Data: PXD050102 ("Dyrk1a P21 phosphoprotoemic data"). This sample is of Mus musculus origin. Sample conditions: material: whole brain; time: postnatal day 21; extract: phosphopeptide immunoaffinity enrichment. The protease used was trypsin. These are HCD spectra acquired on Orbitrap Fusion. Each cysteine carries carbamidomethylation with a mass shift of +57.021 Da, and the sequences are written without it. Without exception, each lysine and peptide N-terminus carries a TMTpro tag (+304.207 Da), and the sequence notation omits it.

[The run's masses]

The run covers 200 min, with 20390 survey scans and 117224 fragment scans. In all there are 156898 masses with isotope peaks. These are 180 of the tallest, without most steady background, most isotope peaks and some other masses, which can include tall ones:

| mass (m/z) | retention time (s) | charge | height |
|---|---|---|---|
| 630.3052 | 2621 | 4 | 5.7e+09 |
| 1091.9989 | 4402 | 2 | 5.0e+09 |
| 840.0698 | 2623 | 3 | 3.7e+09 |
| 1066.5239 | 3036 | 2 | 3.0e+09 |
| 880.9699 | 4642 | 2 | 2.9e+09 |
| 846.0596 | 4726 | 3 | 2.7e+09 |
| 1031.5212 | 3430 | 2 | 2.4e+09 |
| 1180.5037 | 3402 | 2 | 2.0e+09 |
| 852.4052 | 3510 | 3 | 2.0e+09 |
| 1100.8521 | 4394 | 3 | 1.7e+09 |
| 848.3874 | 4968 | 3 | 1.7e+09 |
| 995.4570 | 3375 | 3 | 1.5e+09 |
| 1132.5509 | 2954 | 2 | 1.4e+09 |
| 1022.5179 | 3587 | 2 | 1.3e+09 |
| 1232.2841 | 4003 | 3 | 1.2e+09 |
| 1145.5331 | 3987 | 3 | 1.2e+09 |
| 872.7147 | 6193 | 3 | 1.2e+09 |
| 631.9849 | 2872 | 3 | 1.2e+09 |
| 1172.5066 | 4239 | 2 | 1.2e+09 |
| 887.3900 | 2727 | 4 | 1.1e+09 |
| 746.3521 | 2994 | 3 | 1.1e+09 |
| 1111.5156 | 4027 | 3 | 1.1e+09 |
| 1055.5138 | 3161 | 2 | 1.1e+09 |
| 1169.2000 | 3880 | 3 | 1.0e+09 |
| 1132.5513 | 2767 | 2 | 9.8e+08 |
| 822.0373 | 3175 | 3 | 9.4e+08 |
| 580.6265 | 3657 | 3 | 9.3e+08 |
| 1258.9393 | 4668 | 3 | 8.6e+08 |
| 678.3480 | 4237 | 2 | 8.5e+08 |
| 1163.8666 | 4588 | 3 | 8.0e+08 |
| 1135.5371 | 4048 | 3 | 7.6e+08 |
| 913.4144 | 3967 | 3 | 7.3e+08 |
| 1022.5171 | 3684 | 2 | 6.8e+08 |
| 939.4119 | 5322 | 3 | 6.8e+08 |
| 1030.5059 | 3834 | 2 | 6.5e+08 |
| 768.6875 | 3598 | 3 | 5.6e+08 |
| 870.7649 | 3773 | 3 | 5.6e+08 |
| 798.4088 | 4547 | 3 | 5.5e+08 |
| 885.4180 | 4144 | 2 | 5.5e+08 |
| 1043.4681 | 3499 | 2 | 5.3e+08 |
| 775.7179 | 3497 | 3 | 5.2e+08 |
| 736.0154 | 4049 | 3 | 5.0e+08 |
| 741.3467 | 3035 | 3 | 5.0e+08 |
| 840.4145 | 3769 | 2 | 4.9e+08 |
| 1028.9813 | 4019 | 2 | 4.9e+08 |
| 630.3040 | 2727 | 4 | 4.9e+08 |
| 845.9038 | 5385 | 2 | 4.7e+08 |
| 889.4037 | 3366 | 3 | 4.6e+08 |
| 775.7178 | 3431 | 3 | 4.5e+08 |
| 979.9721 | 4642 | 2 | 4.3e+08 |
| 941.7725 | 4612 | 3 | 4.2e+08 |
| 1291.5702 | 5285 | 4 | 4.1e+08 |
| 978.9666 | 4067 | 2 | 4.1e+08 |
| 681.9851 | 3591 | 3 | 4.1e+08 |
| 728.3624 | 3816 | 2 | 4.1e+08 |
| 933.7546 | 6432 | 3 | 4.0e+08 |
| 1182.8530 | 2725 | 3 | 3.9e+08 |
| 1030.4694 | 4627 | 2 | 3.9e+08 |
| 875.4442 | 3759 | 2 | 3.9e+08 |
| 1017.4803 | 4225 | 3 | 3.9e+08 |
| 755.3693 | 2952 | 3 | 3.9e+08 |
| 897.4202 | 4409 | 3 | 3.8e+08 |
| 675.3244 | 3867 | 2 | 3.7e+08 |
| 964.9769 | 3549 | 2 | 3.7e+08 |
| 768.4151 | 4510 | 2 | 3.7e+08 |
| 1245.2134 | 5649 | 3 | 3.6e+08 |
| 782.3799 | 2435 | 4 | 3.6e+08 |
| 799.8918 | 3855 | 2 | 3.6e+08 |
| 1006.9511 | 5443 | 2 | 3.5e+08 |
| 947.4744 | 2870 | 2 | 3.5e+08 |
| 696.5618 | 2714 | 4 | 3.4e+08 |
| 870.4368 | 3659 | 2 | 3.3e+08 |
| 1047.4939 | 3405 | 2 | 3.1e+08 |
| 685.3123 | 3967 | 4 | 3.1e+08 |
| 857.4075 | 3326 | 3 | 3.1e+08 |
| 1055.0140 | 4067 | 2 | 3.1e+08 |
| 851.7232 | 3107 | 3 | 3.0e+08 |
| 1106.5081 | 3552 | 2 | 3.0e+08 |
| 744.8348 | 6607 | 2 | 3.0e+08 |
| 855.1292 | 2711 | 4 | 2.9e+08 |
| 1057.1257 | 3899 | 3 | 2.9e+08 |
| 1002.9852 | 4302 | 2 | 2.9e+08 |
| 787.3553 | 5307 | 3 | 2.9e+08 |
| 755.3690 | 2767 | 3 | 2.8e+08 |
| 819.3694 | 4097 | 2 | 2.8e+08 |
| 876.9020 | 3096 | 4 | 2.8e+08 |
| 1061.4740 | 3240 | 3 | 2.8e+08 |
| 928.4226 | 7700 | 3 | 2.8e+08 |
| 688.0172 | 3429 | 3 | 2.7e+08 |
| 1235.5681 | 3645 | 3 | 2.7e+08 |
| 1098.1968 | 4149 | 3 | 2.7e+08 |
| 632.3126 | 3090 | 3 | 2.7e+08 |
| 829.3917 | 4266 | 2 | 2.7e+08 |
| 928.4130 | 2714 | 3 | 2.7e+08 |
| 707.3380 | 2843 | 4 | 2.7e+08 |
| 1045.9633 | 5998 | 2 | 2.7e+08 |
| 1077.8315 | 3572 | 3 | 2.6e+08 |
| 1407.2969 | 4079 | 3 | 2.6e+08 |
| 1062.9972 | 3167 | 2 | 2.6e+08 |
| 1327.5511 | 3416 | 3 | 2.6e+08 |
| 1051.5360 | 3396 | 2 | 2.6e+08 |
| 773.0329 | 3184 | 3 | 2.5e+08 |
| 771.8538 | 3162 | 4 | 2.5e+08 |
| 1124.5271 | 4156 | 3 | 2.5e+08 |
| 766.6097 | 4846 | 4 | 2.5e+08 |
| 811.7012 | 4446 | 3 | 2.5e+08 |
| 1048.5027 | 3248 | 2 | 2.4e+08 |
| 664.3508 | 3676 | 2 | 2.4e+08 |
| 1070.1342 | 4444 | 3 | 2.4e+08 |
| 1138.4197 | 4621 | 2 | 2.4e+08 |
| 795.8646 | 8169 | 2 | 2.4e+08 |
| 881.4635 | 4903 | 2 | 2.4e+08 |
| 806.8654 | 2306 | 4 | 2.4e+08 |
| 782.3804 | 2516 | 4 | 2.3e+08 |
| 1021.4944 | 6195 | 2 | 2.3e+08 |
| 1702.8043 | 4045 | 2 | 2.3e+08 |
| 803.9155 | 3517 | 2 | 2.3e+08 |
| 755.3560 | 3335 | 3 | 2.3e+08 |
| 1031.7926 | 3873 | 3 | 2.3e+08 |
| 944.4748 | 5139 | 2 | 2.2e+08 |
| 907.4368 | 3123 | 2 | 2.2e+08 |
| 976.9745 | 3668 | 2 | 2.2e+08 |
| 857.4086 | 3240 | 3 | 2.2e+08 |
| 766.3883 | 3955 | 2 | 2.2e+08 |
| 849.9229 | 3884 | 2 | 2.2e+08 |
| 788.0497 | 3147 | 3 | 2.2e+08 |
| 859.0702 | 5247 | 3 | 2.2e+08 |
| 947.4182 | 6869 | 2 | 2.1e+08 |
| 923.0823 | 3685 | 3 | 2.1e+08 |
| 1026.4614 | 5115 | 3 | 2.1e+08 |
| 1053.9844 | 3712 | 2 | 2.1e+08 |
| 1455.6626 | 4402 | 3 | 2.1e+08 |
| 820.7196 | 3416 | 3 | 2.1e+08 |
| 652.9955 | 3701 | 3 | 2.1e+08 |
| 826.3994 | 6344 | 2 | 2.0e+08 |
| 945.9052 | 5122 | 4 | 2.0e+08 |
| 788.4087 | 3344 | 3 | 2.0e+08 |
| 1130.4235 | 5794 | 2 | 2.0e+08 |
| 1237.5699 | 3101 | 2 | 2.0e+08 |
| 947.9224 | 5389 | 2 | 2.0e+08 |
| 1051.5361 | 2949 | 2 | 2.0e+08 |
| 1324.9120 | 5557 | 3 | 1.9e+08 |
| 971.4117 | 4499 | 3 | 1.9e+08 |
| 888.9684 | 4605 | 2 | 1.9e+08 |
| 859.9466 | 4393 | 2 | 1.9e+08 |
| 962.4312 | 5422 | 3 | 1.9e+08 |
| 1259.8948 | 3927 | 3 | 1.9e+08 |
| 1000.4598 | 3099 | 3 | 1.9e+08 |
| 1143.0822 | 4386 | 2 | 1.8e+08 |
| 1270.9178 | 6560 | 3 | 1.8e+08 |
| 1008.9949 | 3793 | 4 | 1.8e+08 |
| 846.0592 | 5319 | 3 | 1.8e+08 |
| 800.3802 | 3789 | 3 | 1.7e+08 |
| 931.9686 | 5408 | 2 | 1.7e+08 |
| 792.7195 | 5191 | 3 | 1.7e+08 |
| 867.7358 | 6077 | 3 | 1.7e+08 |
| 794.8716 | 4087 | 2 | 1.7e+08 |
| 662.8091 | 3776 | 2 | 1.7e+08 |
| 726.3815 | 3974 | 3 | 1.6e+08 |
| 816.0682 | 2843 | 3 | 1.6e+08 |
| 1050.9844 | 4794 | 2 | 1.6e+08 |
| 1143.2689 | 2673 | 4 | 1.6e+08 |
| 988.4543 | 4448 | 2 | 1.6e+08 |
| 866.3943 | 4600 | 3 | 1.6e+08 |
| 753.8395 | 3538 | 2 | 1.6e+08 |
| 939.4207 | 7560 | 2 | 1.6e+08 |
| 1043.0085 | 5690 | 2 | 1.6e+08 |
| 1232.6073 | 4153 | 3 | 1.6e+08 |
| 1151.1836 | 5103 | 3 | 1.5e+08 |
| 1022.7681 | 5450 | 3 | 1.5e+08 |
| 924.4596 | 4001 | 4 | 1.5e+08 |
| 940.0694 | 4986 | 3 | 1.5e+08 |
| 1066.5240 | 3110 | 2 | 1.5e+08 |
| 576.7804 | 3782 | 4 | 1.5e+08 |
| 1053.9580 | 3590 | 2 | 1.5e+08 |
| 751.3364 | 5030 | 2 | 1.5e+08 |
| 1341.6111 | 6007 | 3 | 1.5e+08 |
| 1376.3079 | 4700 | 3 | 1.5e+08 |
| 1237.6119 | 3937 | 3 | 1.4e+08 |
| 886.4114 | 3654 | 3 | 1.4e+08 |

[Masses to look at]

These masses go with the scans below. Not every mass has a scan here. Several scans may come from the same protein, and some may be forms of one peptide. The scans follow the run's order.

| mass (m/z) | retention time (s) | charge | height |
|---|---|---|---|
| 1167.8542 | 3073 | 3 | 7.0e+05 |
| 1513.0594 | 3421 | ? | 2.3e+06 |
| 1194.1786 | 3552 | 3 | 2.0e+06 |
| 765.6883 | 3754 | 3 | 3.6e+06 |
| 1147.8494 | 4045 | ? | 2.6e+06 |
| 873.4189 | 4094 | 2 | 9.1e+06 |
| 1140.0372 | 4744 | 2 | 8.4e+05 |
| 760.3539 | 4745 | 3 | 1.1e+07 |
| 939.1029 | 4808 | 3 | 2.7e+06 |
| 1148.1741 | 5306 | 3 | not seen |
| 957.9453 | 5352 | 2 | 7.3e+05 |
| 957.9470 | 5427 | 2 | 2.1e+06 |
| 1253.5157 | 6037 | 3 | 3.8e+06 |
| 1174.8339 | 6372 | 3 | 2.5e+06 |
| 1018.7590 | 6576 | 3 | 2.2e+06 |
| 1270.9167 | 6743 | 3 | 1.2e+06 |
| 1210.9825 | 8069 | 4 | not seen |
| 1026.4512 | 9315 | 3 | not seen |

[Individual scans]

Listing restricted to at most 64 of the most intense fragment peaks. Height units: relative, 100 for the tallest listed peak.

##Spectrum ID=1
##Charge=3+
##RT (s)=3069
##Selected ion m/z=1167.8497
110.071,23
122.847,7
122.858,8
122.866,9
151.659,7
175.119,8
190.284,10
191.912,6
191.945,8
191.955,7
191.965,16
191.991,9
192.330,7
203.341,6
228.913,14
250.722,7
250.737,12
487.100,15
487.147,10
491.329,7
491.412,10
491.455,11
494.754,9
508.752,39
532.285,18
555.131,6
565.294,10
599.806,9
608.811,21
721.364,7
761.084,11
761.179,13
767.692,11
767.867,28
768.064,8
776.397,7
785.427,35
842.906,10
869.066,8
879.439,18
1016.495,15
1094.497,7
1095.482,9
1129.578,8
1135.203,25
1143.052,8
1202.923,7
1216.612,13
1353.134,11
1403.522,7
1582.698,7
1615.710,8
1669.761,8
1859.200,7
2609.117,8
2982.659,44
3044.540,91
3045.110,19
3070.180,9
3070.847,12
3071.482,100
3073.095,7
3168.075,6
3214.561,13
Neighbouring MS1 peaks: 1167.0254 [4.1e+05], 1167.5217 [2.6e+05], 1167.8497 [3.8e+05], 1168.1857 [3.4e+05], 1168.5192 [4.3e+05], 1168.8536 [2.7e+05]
Ranking:
  SSSPSEHLSPQQDGVDTSCSTGS(ph)PGVATANR via the M+1 peak	uncertain
  SSSPSEHLSPQQDGVDTSCS(ph)TGSPGVATANR via the M+1 peak	outside chance
  SSSPSEHLSPQQDGVDTS(ph)CSTGSPGVATANR via the M+1 peak	outside chance
  SSSPSEHLSPQQDGVDT(ph)SCSTGSPGVATANR via the M+1 peak	outside chance
The site of the modification is ambiguous.
Ions assigned for the leading candidate: y1 (175.119), y5 (532.285), y8 (785.427), b6 (879.439), b7 (1016.495), b7²⁺ (508.752), b8 (1129.578), b8²⁺ (565.294), b9 (1216.612), b9²⁺ (608.811), b11²⁺ (721.364), b13²⁺ (842.906), b9-H2O²⁺ (599.806), b12-H2O²⁺ (776.397), Imm-H (110.071)

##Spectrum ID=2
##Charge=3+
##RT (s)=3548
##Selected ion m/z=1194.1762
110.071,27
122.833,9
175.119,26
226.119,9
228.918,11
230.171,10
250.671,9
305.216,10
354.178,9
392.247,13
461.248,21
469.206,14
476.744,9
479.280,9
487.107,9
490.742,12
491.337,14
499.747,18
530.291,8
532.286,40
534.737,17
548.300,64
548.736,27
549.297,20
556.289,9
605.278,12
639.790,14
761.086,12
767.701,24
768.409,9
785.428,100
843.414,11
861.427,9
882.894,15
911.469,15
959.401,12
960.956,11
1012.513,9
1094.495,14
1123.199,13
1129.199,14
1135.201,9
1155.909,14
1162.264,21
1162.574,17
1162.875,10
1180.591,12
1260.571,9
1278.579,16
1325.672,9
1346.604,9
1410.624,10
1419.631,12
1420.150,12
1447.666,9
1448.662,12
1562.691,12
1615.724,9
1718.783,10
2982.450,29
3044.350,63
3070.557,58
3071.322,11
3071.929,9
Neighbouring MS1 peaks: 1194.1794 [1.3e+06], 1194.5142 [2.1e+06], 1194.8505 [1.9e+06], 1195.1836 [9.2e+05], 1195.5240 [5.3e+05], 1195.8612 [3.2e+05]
Ranking:
  SSS(ph)PSEHLSPQQDGVDTSCSTGS(ph)PGVATANR	probable
Ions assigned: y1 (175.119), y4 (461.248), y5 (532.286), y8 (785.428), b1 (392.247), b2 (479.280), b6 (959.401), b7²⁺ (548.736), b8²⁺ (605.278), b13²⁺ (882.894), y8-NH3 (768.409), y10-H3PO4 (911.469), y11-H3PO4 (1012.513), y14-H3PO4 (1346.604), y15-H3PO4 (1447.666), y16-H3PO4 (1562.691), y18-H3PO4 (1718.783), b3-H3PO4 (548.300), b6-H3PO4 (861.427), b7-H3PO4²⁺ (499.747), b8-H3PO4²⁺ (556.289), b9-H2O (1278.579), b9-H2O²⁺ (639.790), int PQ (226.119), int PQQ (354.178), int PQQD (469.206), Imm-H (110.071), intact tag (305.216), y15-H3PO4 isotope (1448.662)

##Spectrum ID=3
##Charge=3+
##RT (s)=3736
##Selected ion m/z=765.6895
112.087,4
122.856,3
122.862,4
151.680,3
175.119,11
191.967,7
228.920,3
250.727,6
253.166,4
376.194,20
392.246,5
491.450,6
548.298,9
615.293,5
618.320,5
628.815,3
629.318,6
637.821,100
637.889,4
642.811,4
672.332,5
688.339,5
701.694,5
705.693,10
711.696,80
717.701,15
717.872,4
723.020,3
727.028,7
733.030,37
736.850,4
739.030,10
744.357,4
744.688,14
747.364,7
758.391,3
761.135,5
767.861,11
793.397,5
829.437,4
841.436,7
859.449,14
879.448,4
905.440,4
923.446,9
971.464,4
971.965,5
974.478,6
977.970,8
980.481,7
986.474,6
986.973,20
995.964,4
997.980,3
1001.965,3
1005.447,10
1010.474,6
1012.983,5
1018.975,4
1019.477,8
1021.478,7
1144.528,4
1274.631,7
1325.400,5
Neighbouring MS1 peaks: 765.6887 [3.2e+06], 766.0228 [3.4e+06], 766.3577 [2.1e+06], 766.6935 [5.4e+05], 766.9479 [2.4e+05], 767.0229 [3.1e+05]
Ranking:
  SSS(ph)LM(ox)DIREEELEGGSR	uncertain
  SS(ph)SLM(ox)DIREEELEGGSR	uncertain
The site of the modification is ambiguous.
Ions assigned for the leading candidate: y1 (175.119), y4 (376.194), y6 (618.320), y7 (747.364), y9 (1005.447), y11 (1274.631), y11²⁺ (637.821), b1 (392.246), y10-NH3 (1144.528), y11-H2O²⁺ (628.815), b3-H3PO4 (548.298), b6-H3PO4 (923.446), precursor-H3PO4³⁺ (733.030), precursor-CH4SO³⁺ (744.357), Imm-R-NH3 (112.087)

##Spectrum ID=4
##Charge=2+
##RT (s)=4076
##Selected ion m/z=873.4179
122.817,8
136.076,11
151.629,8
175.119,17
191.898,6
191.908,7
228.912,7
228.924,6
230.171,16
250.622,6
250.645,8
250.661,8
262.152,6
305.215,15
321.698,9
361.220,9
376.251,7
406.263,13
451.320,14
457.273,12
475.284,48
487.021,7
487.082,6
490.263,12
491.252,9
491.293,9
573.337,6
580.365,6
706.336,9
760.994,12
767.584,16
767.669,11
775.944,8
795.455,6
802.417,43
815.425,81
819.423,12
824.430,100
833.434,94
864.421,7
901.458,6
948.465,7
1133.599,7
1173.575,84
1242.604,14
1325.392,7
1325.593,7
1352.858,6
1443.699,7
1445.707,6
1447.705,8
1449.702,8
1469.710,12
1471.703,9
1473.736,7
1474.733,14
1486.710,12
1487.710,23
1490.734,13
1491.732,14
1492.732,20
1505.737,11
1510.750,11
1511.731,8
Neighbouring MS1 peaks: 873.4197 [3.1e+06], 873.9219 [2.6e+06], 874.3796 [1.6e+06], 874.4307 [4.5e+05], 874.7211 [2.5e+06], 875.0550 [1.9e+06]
Ranking:
  TS(ph)PQELSEEVSR	secure
Ions assigned: y1 (175.119), y2 (262.152), y3 (361.220), y4 (490.263), y6 (706.336), y7 (819.423), y8 (948.465), y10 (1173.575), b1 (406.263), y11-H3PO4 (1242.604), b2-H3PO4 (475.284), b11-H3PO4 (1473.736), precursor-H3PO4²⁺ (824.430), precursor-H2O²⁺ (864.421), intact tag (305.215)

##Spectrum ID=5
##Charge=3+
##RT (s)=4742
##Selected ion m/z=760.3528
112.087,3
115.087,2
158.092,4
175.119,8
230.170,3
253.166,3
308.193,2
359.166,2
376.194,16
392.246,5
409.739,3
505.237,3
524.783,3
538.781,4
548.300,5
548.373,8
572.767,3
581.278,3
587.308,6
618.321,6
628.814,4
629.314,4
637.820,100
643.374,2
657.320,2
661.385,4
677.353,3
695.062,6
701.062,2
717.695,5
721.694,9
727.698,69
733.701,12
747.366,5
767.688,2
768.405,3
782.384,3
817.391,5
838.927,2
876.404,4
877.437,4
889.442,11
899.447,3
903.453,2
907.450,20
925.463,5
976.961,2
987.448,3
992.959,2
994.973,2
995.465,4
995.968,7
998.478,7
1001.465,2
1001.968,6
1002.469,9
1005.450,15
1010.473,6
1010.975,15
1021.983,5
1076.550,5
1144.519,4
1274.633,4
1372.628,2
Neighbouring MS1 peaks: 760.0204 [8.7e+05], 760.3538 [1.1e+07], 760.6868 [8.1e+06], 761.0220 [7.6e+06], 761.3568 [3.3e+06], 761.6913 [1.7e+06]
Ranking:
  SSS(ph)LMDIREEELEGGSR	favoured
  SS(ph)SLMDIREEELEGGSR	outside chance
The site of the modification is ambiguous.
Ions assigned for the leading candidate: y1 (175.119), y4 (376.194), y5 (505.237), y6 (618.321), y7 (747.366), y8 (876.404), y9 (1005.450), y10²⁺ (581.278), y14²⁺ (817.391), b1 (392.246), y1-NH3 (158.092), y4-NH3 (359.166), y10-NH3 (1144.519), y10-NH3²⁺ (572.767), y12-NH3 (1372.628), b3-H3PO4 (548.300), b4-H3PO4 (661.385), b6-H3PO4 (907.450), b11-H3PO4²⁺ (782.384), b12-H3PO4²⁺ (838.927), b13-H3PO4²⁺ (903.453), precursor-H3PO4³⁺ (727.698), Imm-R-NH3 (112.087)

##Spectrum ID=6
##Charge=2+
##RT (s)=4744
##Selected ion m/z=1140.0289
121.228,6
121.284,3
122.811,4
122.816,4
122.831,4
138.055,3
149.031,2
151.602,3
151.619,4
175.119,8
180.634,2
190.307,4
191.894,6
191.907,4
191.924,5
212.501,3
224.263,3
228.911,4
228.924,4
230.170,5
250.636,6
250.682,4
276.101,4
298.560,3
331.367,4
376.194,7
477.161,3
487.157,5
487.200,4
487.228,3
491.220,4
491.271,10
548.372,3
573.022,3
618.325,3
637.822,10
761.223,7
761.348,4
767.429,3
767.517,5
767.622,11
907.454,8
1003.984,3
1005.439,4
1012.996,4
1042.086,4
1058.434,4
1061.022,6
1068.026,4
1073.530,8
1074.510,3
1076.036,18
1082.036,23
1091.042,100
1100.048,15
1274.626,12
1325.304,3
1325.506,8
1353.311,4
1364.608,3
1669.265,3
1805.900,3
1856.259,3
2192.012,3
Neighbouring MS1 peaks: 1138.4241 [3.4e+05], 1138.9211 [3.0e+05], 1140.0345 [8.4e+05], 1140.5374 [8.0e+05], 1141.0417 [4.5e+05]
Ranking:
  S(ph)SSLMDIREEELEGGSR	uncertain
  SS(ph)SLMDIREEELEGGSR	outside chance
  SSS(ph)LMDIREEELEGGSR	outside chance
The site of the modification is ambiguous.
Ions assigned for the leading candidate: y1 (175.119), y4 (376.194), y6 (618.325), b6 (1005.439), b8 (1274.626), b8²⁺ (637.822), y5-H2O (487.228), b6-H3PO4 (907.454), b13-H3PO4 (1805.900), b16-H3PO4²⁺ (1003.984), precursor-H3PO4²⁺ (1091.042)

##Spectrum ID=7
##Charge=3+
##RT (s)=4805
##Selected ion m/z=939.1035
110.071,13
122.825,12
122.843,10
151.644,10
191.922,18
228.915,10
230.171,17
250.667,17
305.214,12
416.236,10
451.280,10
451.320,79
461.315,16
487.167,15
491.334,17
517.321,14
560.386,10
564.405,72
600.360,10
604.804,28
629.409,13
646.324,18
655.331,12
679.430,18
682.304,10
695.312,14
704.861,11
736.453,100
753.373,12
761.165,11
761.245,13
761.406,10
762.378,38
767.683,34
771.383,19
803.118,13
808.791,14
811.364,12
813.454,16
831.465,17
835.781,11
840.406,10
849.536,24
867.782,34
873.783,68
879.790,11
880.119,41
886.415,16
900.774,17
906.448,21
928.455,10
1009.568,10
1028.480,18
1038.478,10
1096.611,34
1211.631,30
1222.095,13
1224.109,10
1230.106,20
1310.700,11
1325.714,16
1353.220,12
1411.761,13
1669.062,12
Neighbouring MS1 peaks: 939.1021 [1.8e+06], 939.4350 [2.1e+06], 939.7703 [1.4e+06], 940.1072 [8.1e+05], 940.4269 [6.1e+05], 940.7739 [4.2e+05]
Ranking:
  RVS(ph)SDEEHT(ph)VDSCIGDIK	uncertain
  RVSS(ph)DEEHT(ph)VDSCIGDIK	uncertain
The site of the modification is ambiguous.
Ions assigned for the leading candidate: y1 (451.320), y2 (564.405), y3 (679.430), y4 (736.453), y5 (849.536), y6 (1009.568), y7 (1096.611), y8 (1211.631), y9 (1310.700), b1 (461.315), b2 (560.386), b3-H3PO4 (629.409), b5-H3PO4 (831.465), b5-H3PO4²⁺ (416.236), b11-H3PO4²⁺ (811.364), precursor-H3PO4³⁺ (906.448), Imm-H (110.071), intact tag (305.214)

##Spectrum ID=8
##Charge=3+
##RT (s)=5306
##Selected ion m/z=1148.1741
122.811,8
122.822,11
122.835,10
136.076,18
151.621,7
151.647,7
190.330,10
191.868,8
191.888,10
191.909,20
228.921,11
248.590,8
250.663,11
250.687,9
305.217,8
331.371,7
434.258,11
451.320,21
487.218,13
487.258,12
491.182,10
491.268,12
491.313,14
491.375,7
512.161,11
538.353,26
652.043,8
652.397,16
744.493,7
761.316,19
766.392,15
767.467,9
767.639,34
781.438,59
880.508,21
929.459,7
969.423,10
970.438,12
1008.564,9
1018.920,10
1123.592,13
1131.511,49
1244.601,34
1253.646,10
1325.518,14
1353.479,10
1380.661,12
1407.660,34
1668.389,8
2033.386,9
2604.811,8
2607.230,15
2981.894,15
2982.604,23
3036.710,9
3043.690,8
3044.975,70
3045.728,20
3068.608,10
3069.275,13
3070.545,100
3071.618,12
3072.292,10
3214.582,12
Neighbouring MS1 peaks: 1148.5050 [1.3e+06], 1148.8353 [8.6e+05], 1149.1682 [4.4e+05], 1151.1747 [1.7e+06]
Ranking:
  ESTGSYSDLYPDSDDS(ph)SEDQVENSK	outside chance
  ESTGSYSDLYPDS(ph)DDSSEDQVENSK	outside chance
  ESTGSYSDLYPDSDDSS(ph)EDQVENSK	outside chance
The site of the modification is ambiguous.
Ions assigned for the leading candidate: y1 (451.320), y2 (538.353), y3 (652.397), y4 (781.438), y5 (880.508), y6 (1008.564), y7 (1123.592), b1 (434.258), b5 (766.392), b6 (929.459), b8 (1131.511), b9 (1244.601), b10 (1407.660), y15-H3PO4²⁺ (969.423), Imm-Y (136.076), intact tag (305.217)

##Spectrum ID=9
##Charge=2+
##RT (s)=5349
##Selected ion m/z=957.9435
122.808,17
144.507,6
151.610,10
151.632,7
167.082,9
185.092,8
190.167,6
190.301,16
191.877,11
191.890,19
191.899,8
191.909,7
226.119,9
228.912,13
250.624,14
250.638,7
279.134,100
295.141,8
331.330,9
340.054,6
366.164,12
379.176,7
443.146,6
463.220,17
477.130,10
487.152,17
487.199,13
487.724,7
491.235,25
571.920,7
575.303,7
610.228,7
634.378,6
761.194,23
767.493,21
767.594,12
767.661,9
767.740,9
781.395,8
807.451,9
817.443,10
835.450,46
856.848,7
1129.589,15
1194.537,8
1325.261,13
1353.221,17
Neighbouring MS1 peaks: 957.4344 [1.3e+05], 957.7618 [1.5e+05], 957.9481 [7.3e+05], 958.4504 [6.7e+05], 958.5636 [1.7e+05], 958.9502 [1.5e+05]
Ranking:
  DTLSNPQS(ph)PQPSPY	probable
Ions assigned: y2 (279.134), y3 (366.164), y4 (463.220), b3 (634.378), b5 (835.450), b5-H2O (817.443), b8-H3PO4 (1129.589), a5 (807.451)

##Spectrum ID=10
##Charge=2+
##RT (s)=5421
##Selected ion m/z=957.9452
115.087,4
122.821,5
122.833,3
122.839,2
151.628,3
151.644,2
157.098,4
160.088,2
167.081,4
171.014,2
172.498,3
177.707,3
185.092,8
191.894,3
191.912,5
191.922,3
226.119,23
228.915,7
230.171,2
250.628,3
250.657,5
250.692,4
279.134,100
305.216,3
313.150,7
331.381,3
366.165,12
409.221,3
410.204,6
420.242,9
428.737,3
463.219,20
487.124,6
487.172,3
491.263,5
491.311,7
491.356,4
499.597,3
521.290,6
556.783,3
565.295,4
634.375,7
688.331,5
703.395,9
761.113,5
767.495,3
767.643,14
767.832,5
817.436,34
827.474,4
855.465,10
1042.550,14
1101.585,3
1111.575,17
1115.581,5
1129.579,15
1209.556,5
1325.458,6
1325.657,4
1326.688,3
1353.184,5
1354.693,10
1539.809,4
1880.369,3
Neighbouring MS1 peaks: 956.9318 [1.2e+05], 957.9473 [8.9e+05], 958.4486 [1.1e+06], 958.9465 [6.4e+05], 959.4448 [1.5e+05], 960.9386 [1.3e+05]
Same precursor as scan 9. A modification may sit on another residue here, which would move the fragments between the two sites. Recurring here: that scan's b3, y2, y3 and y4.
Ranking:
  DTLS(ph)NPQSPQPSPY	secure
Ions assigned: y2 (279.134), y3 (366.165), y4 (463.219), y6 (688.331), b1 (420.242), b2 (521.290), b3 (634.375), b4-H3PO4 (703.395), b5-H3PO4 (817.436), b7-H3PO4 (1042.550), b8-H3PO4 (1129.579), b8-H2O (1209.556), b10-H3PO4 (1354.693), int SP-CO (157.098), int SP-H2O (167.081), int SP (185.092), int PQ (226.119), int PQS (313.150), int PQSP (410.204), intact tag (305.216)

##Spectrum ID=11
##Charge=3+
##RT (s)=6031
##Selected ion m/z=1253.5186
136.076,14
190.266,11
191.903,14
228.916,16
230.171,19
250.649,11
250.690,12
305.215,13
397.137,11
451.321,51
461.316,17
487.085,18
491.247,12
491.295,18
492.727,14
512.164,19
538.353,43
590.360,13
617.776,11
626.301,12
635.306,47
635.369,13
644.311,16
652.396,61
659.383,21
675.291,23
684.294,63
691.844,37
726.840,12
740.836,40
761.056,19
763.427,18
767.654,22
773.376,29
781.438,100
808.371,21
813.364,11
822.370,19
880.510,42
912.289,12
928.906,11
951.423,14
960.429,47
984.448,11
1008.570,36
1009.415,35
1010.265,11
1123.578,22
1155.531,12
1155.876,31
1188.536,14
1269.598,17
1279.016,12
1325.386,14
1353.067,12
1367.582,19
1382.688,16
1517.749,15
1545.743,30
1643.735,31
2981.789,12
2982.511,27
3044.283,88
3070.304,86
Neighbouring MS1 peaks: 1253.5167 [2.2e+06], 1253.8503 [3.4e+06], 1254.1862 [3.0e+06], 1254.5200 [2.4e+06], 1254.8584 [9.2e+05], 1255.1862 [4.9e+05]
Ranking:
  RES(ph)TGSYSDLYPDS(ph)DDS(ph)SEDQVENSK	outside chance
  RES(ph)TGSYSDLYPDS(ph)DDSS(ph)EDQVENSK	outside chance
  RES(ph)TGSYSDLYPDSDDS(ph)S(ph)EDQVENSK	outside chance
  REST(ph)GSYSDLYPDS(ph)DDS(ph)SEDQVENSK	outside chance
The site of the modification is ambiguous.
Ions assigned for the leading candidate: y1 (451.321), y2 (538.353), y3 (652.396), y4 (781.438), y5 (880.510), y6 (1008.570), b1 (461.316), b2 (590.360), b9 (1367.582), b9²⁺ (684.294), b10²⁺ (740.836), b11 (1643.735), b11²⁺ (822.370), y3-NH3 (635.369), y4-H2O (763.427), y15-H3PO4²⁺ (1009.415), b3-H3PO4 (659.383), b6-H2O (984.448), b6-H2O²⁺ (492.727), b8-H2O²⁺ (617.776), b9-H3PO4 (1269.598), b9-H3PO4²⁺ (635.306), b9-H2O²⁺ (675.291), b10-H3PO4 (1382.688), b10-H3PO4²⁺ (691.844), b11-H3PO4 (1545.743), b11-H3PO4²⁺ (773.376), b11-H2O²⁺ (813.364), Imm-Y (136.076), intact tag (305.215)

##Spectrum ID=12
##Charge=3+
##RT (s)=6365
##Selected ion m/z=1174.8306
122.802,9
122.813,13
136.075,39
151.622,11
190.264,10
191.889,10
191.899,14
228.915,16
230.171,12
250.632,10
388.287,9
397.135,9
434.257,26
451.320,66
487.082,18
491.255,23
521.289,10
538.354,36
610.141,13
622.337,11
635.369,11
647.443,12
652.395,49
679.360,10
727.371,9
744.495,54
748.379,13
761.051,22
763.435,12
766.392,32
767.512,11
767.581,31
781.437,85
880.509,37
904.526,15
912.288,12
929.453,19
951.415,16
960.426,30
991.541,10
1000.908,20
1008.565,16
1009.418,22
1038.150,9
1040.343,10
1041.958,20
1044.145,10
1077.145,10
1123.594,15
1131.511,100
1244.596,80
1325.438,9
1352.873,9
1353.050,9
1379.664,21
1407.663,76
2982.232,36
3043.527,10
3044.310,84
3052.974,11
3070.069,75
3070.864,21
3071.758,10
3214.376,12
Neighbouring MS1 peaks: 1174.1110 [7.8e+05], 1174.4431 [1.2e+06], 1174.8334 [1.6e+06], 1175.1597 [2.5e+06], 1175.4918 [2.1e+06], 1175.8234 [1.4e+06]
Ranking:
  ESTGSYSDLYPDS(ph)DDS(ph)SEDQVENSK	outside chance
  ESTGSYSDLYPDSDDS(ph)S(ph)EDQVENSK	outside chance
  ESTGSYSDLYPDS(ph)DDSS(ph)EDQVENSK	outside chance
The site of the modification is ambiguous.
Ions assigned for the leading candidate: y1 (451.320), y2 (538.354), y3 (652.395), y4 (781.437), y5 (880.509), y6 (1008.565), y7 (1123.594), b1 (434.257), b2 (521.289), b3 (622.337), b4 (679.360), b5 (766.392), b6 (929.453), b8 (1131.511), b9 (1244.596), b10 (1407.663), y3-NH3 (635.369), y4-H2O (763.435), y6-NH3 (991.541), y15-H3PO4²⁺ (1009.418), b5-H2O (748.379), a10 (1379.664), int PDS(ph)DD (610.141), Imm-Y (136.075)

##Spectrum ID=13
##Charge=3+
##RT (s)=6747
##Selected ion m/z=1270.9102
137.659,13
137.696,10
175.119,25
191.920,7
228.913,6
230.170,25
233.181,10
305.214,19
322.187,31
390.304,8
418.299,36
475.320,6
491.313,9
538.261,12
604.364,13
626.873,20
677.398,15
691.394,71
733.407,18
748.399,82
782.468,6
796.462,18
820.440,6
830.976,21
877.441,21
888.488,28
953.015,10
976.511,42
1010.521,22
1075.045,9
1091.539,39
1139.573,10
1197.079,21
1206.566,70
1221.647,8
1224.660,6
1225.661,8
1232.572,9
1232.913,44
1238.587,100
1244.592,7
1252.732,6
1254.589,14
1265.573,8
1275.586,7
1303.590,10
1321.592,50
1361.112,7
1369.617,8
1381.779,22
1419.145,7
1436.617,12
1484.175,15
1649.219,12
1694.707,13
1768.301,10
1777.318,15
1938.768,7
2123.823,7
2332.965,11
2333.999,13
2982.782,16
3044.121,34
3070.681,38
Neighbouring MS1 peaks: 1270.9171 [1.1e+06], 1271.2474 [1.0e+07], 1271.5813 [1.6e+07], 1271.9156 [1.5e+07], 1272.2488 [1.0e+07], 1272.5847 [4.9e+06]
Ranking:
  LGEESKEPLS(ph)DEDEEDNDDVEPISEFR	secure
Ions assigned: y1 (175.119), y2 (322.187), y4 (538.261), y6 (748.399), y7 (877.441), y8 (976.511), y9 (1091.539), y10 (1206.566), b1 (418.299), b2 (475.320), b3 (604.364), b4 (733.407), b5 (820.440), b6 (1252.732), b6²⁺ (626.873), b7 (1381.779), b7²⁺ (691.394), b9²⁺ (796.462), y11-NH3 (1303.590), b10-H3PO4²⁺ (830.976), b11-H3PO4²⁺ (888.488), b12-H3PO4²⁺ (953.015), b13-H3PO4²⁺ (1010.521), b14-H3PO4²⁺ (1075.045), b15-H3PO4²⁺ (1139.573), b16-H3PO4²⁺ (1197.079), a1 (390.304), intact tag (305.214)

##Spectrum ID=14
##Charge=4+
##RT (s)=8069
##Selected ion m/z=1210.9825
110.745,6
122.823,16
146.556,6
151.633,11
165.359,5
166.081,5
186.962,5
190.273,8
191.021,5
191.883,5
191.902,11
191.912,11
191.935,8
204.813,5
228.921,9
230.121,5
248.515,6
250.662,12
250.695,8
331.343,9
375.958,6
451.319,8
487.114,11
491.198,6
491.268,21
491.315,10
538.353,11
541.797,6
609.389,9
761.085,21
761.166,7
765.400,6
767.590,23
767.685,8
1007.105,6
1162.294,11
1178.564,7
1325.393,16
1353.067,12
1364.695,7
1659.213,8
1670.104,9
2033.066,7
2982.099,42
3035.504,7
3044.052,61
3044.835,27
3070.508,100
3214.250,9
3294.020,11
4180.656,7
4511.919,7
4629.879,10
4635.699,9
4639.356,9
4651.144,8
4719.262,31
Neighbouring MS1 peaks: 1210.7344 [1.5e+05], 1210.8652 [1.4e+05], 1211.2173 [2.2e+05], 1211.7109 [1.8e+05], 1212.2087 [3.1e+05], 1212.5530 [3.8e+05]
Ranking: unassigned

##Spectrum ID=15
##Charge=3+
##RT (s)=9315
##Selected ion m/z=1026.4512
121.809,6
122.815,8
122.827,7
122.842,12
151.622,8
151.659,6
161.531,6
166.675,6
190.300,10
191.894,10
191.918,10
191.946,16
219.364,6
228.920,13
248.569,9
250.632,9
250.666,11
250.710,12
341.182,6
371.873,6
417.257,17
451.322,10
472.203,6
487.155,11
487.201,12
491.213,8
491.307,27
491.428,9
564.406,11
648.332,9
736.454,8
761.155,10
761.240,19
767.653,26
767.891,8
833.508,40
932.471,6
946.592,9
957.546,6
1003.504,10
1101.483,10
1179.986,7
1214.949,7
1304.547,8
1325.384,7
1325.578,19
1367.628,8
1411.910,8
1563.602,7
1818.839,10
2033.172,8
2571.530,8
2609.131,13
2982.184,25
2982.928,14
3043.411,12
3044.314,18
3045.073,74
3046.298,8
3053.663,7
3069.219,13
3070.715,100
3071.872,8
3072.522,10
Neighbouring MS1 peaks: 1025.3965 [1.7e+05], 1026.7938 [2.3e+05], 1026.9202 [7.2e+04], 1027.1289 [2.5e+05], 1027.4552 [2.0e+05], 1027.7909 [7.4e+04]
Ranking: none found

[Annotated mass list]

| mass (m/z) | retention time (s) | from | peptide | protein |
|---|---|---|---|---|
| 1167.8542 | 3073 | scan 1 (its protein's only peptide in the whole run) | SSSPSEHLSPQQDGVDTSCSTGS(ph)PGVATANR via the M+1 peak (site uncertain) | S1pr5 (rests on one peptide) |
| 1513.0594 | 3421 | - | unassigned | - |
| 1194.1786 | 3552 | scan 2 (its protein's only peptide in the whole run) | SSS(ph)PSEHLSPQQDGVDTSCSTGS(ph)PGVATANR | S1pr5 (rests on one peptide) |
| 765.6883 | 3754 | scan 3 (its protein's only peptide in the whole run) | SSS(ph)LM(ox)DIREEELEGGSR (site uncertain) | Als2 (rests on one peptide) |
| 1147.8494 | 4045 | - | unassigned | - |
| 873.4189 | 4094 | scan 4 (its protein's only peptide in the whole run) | TS(ph)PQELSEEVSR | Nedd4l (rests on one peptide) |
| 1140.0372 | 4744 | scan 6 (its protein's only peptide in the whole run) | S(ph)SSLMDIREEELEGGSR (site uncertain) | Als2 (rests on one peptide) |
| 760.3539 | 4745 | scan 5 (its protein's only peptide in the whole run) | SSS(ph)LMDIREEELEGGSR (site uncertain) | Als2 (rests on one peptide) |
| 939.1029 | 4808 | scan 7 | RVS(ph)SDEEHT(ph)VDSCIGDIK (site uncertain) | Usp34 |
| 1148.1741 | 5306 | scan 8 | ESTGSYSDLYPDSDDS(ph)SEDQVENSK (site uncertain) | Usp34 |
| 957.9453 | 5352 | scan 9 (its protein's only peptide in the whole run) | DTLSNPQS(ph)PQPSPY | Nedd4l (rests on one peptide) |
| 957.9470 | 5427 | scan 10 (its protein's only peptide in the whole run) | DTLS(ph)NPQSPQPSPY | Nedd4l (rests on one peptide) |
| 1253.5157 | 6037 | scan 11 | RES(ph)TGSYSDLYPDS(ph)DDS(ph)SEDQVENSK (only a guess) | Usp34, if the peptide is right |
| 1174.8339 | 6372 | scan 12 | ESTGSYSDLYPDS(ph)DDS(ph)SEDQVENSK (site uncertain) | Usp34 |
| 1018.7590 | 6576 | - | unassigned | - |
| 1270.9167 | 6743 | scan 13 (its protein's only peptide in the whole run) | LGEESKEPLS(ph)DEDEEDNDDVEPISEFR | Clns1a (rests on one peptide) |
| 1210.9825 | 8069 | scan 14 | unassigned | - |
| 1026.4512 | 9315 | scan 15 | unassigned | - |

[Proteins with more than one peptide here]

- Scans 4, 9 and 10: 2 peptides of E3 ubiquitin-protein ligase NEDD4-like (Nedd4l, Q8CFI0). These scans cover residues 331-342 and 501-514 of its 1004 residues.
- Scans 7, 8 and 12: 2 peptides of Ubiquitin carboxyl-terminal hydrolase 34 (Usp34, Q6ZQ93). These scans cover residues 1494-1518 and 3393-3410 of its 3582 residues. Scan 11 may belong here too.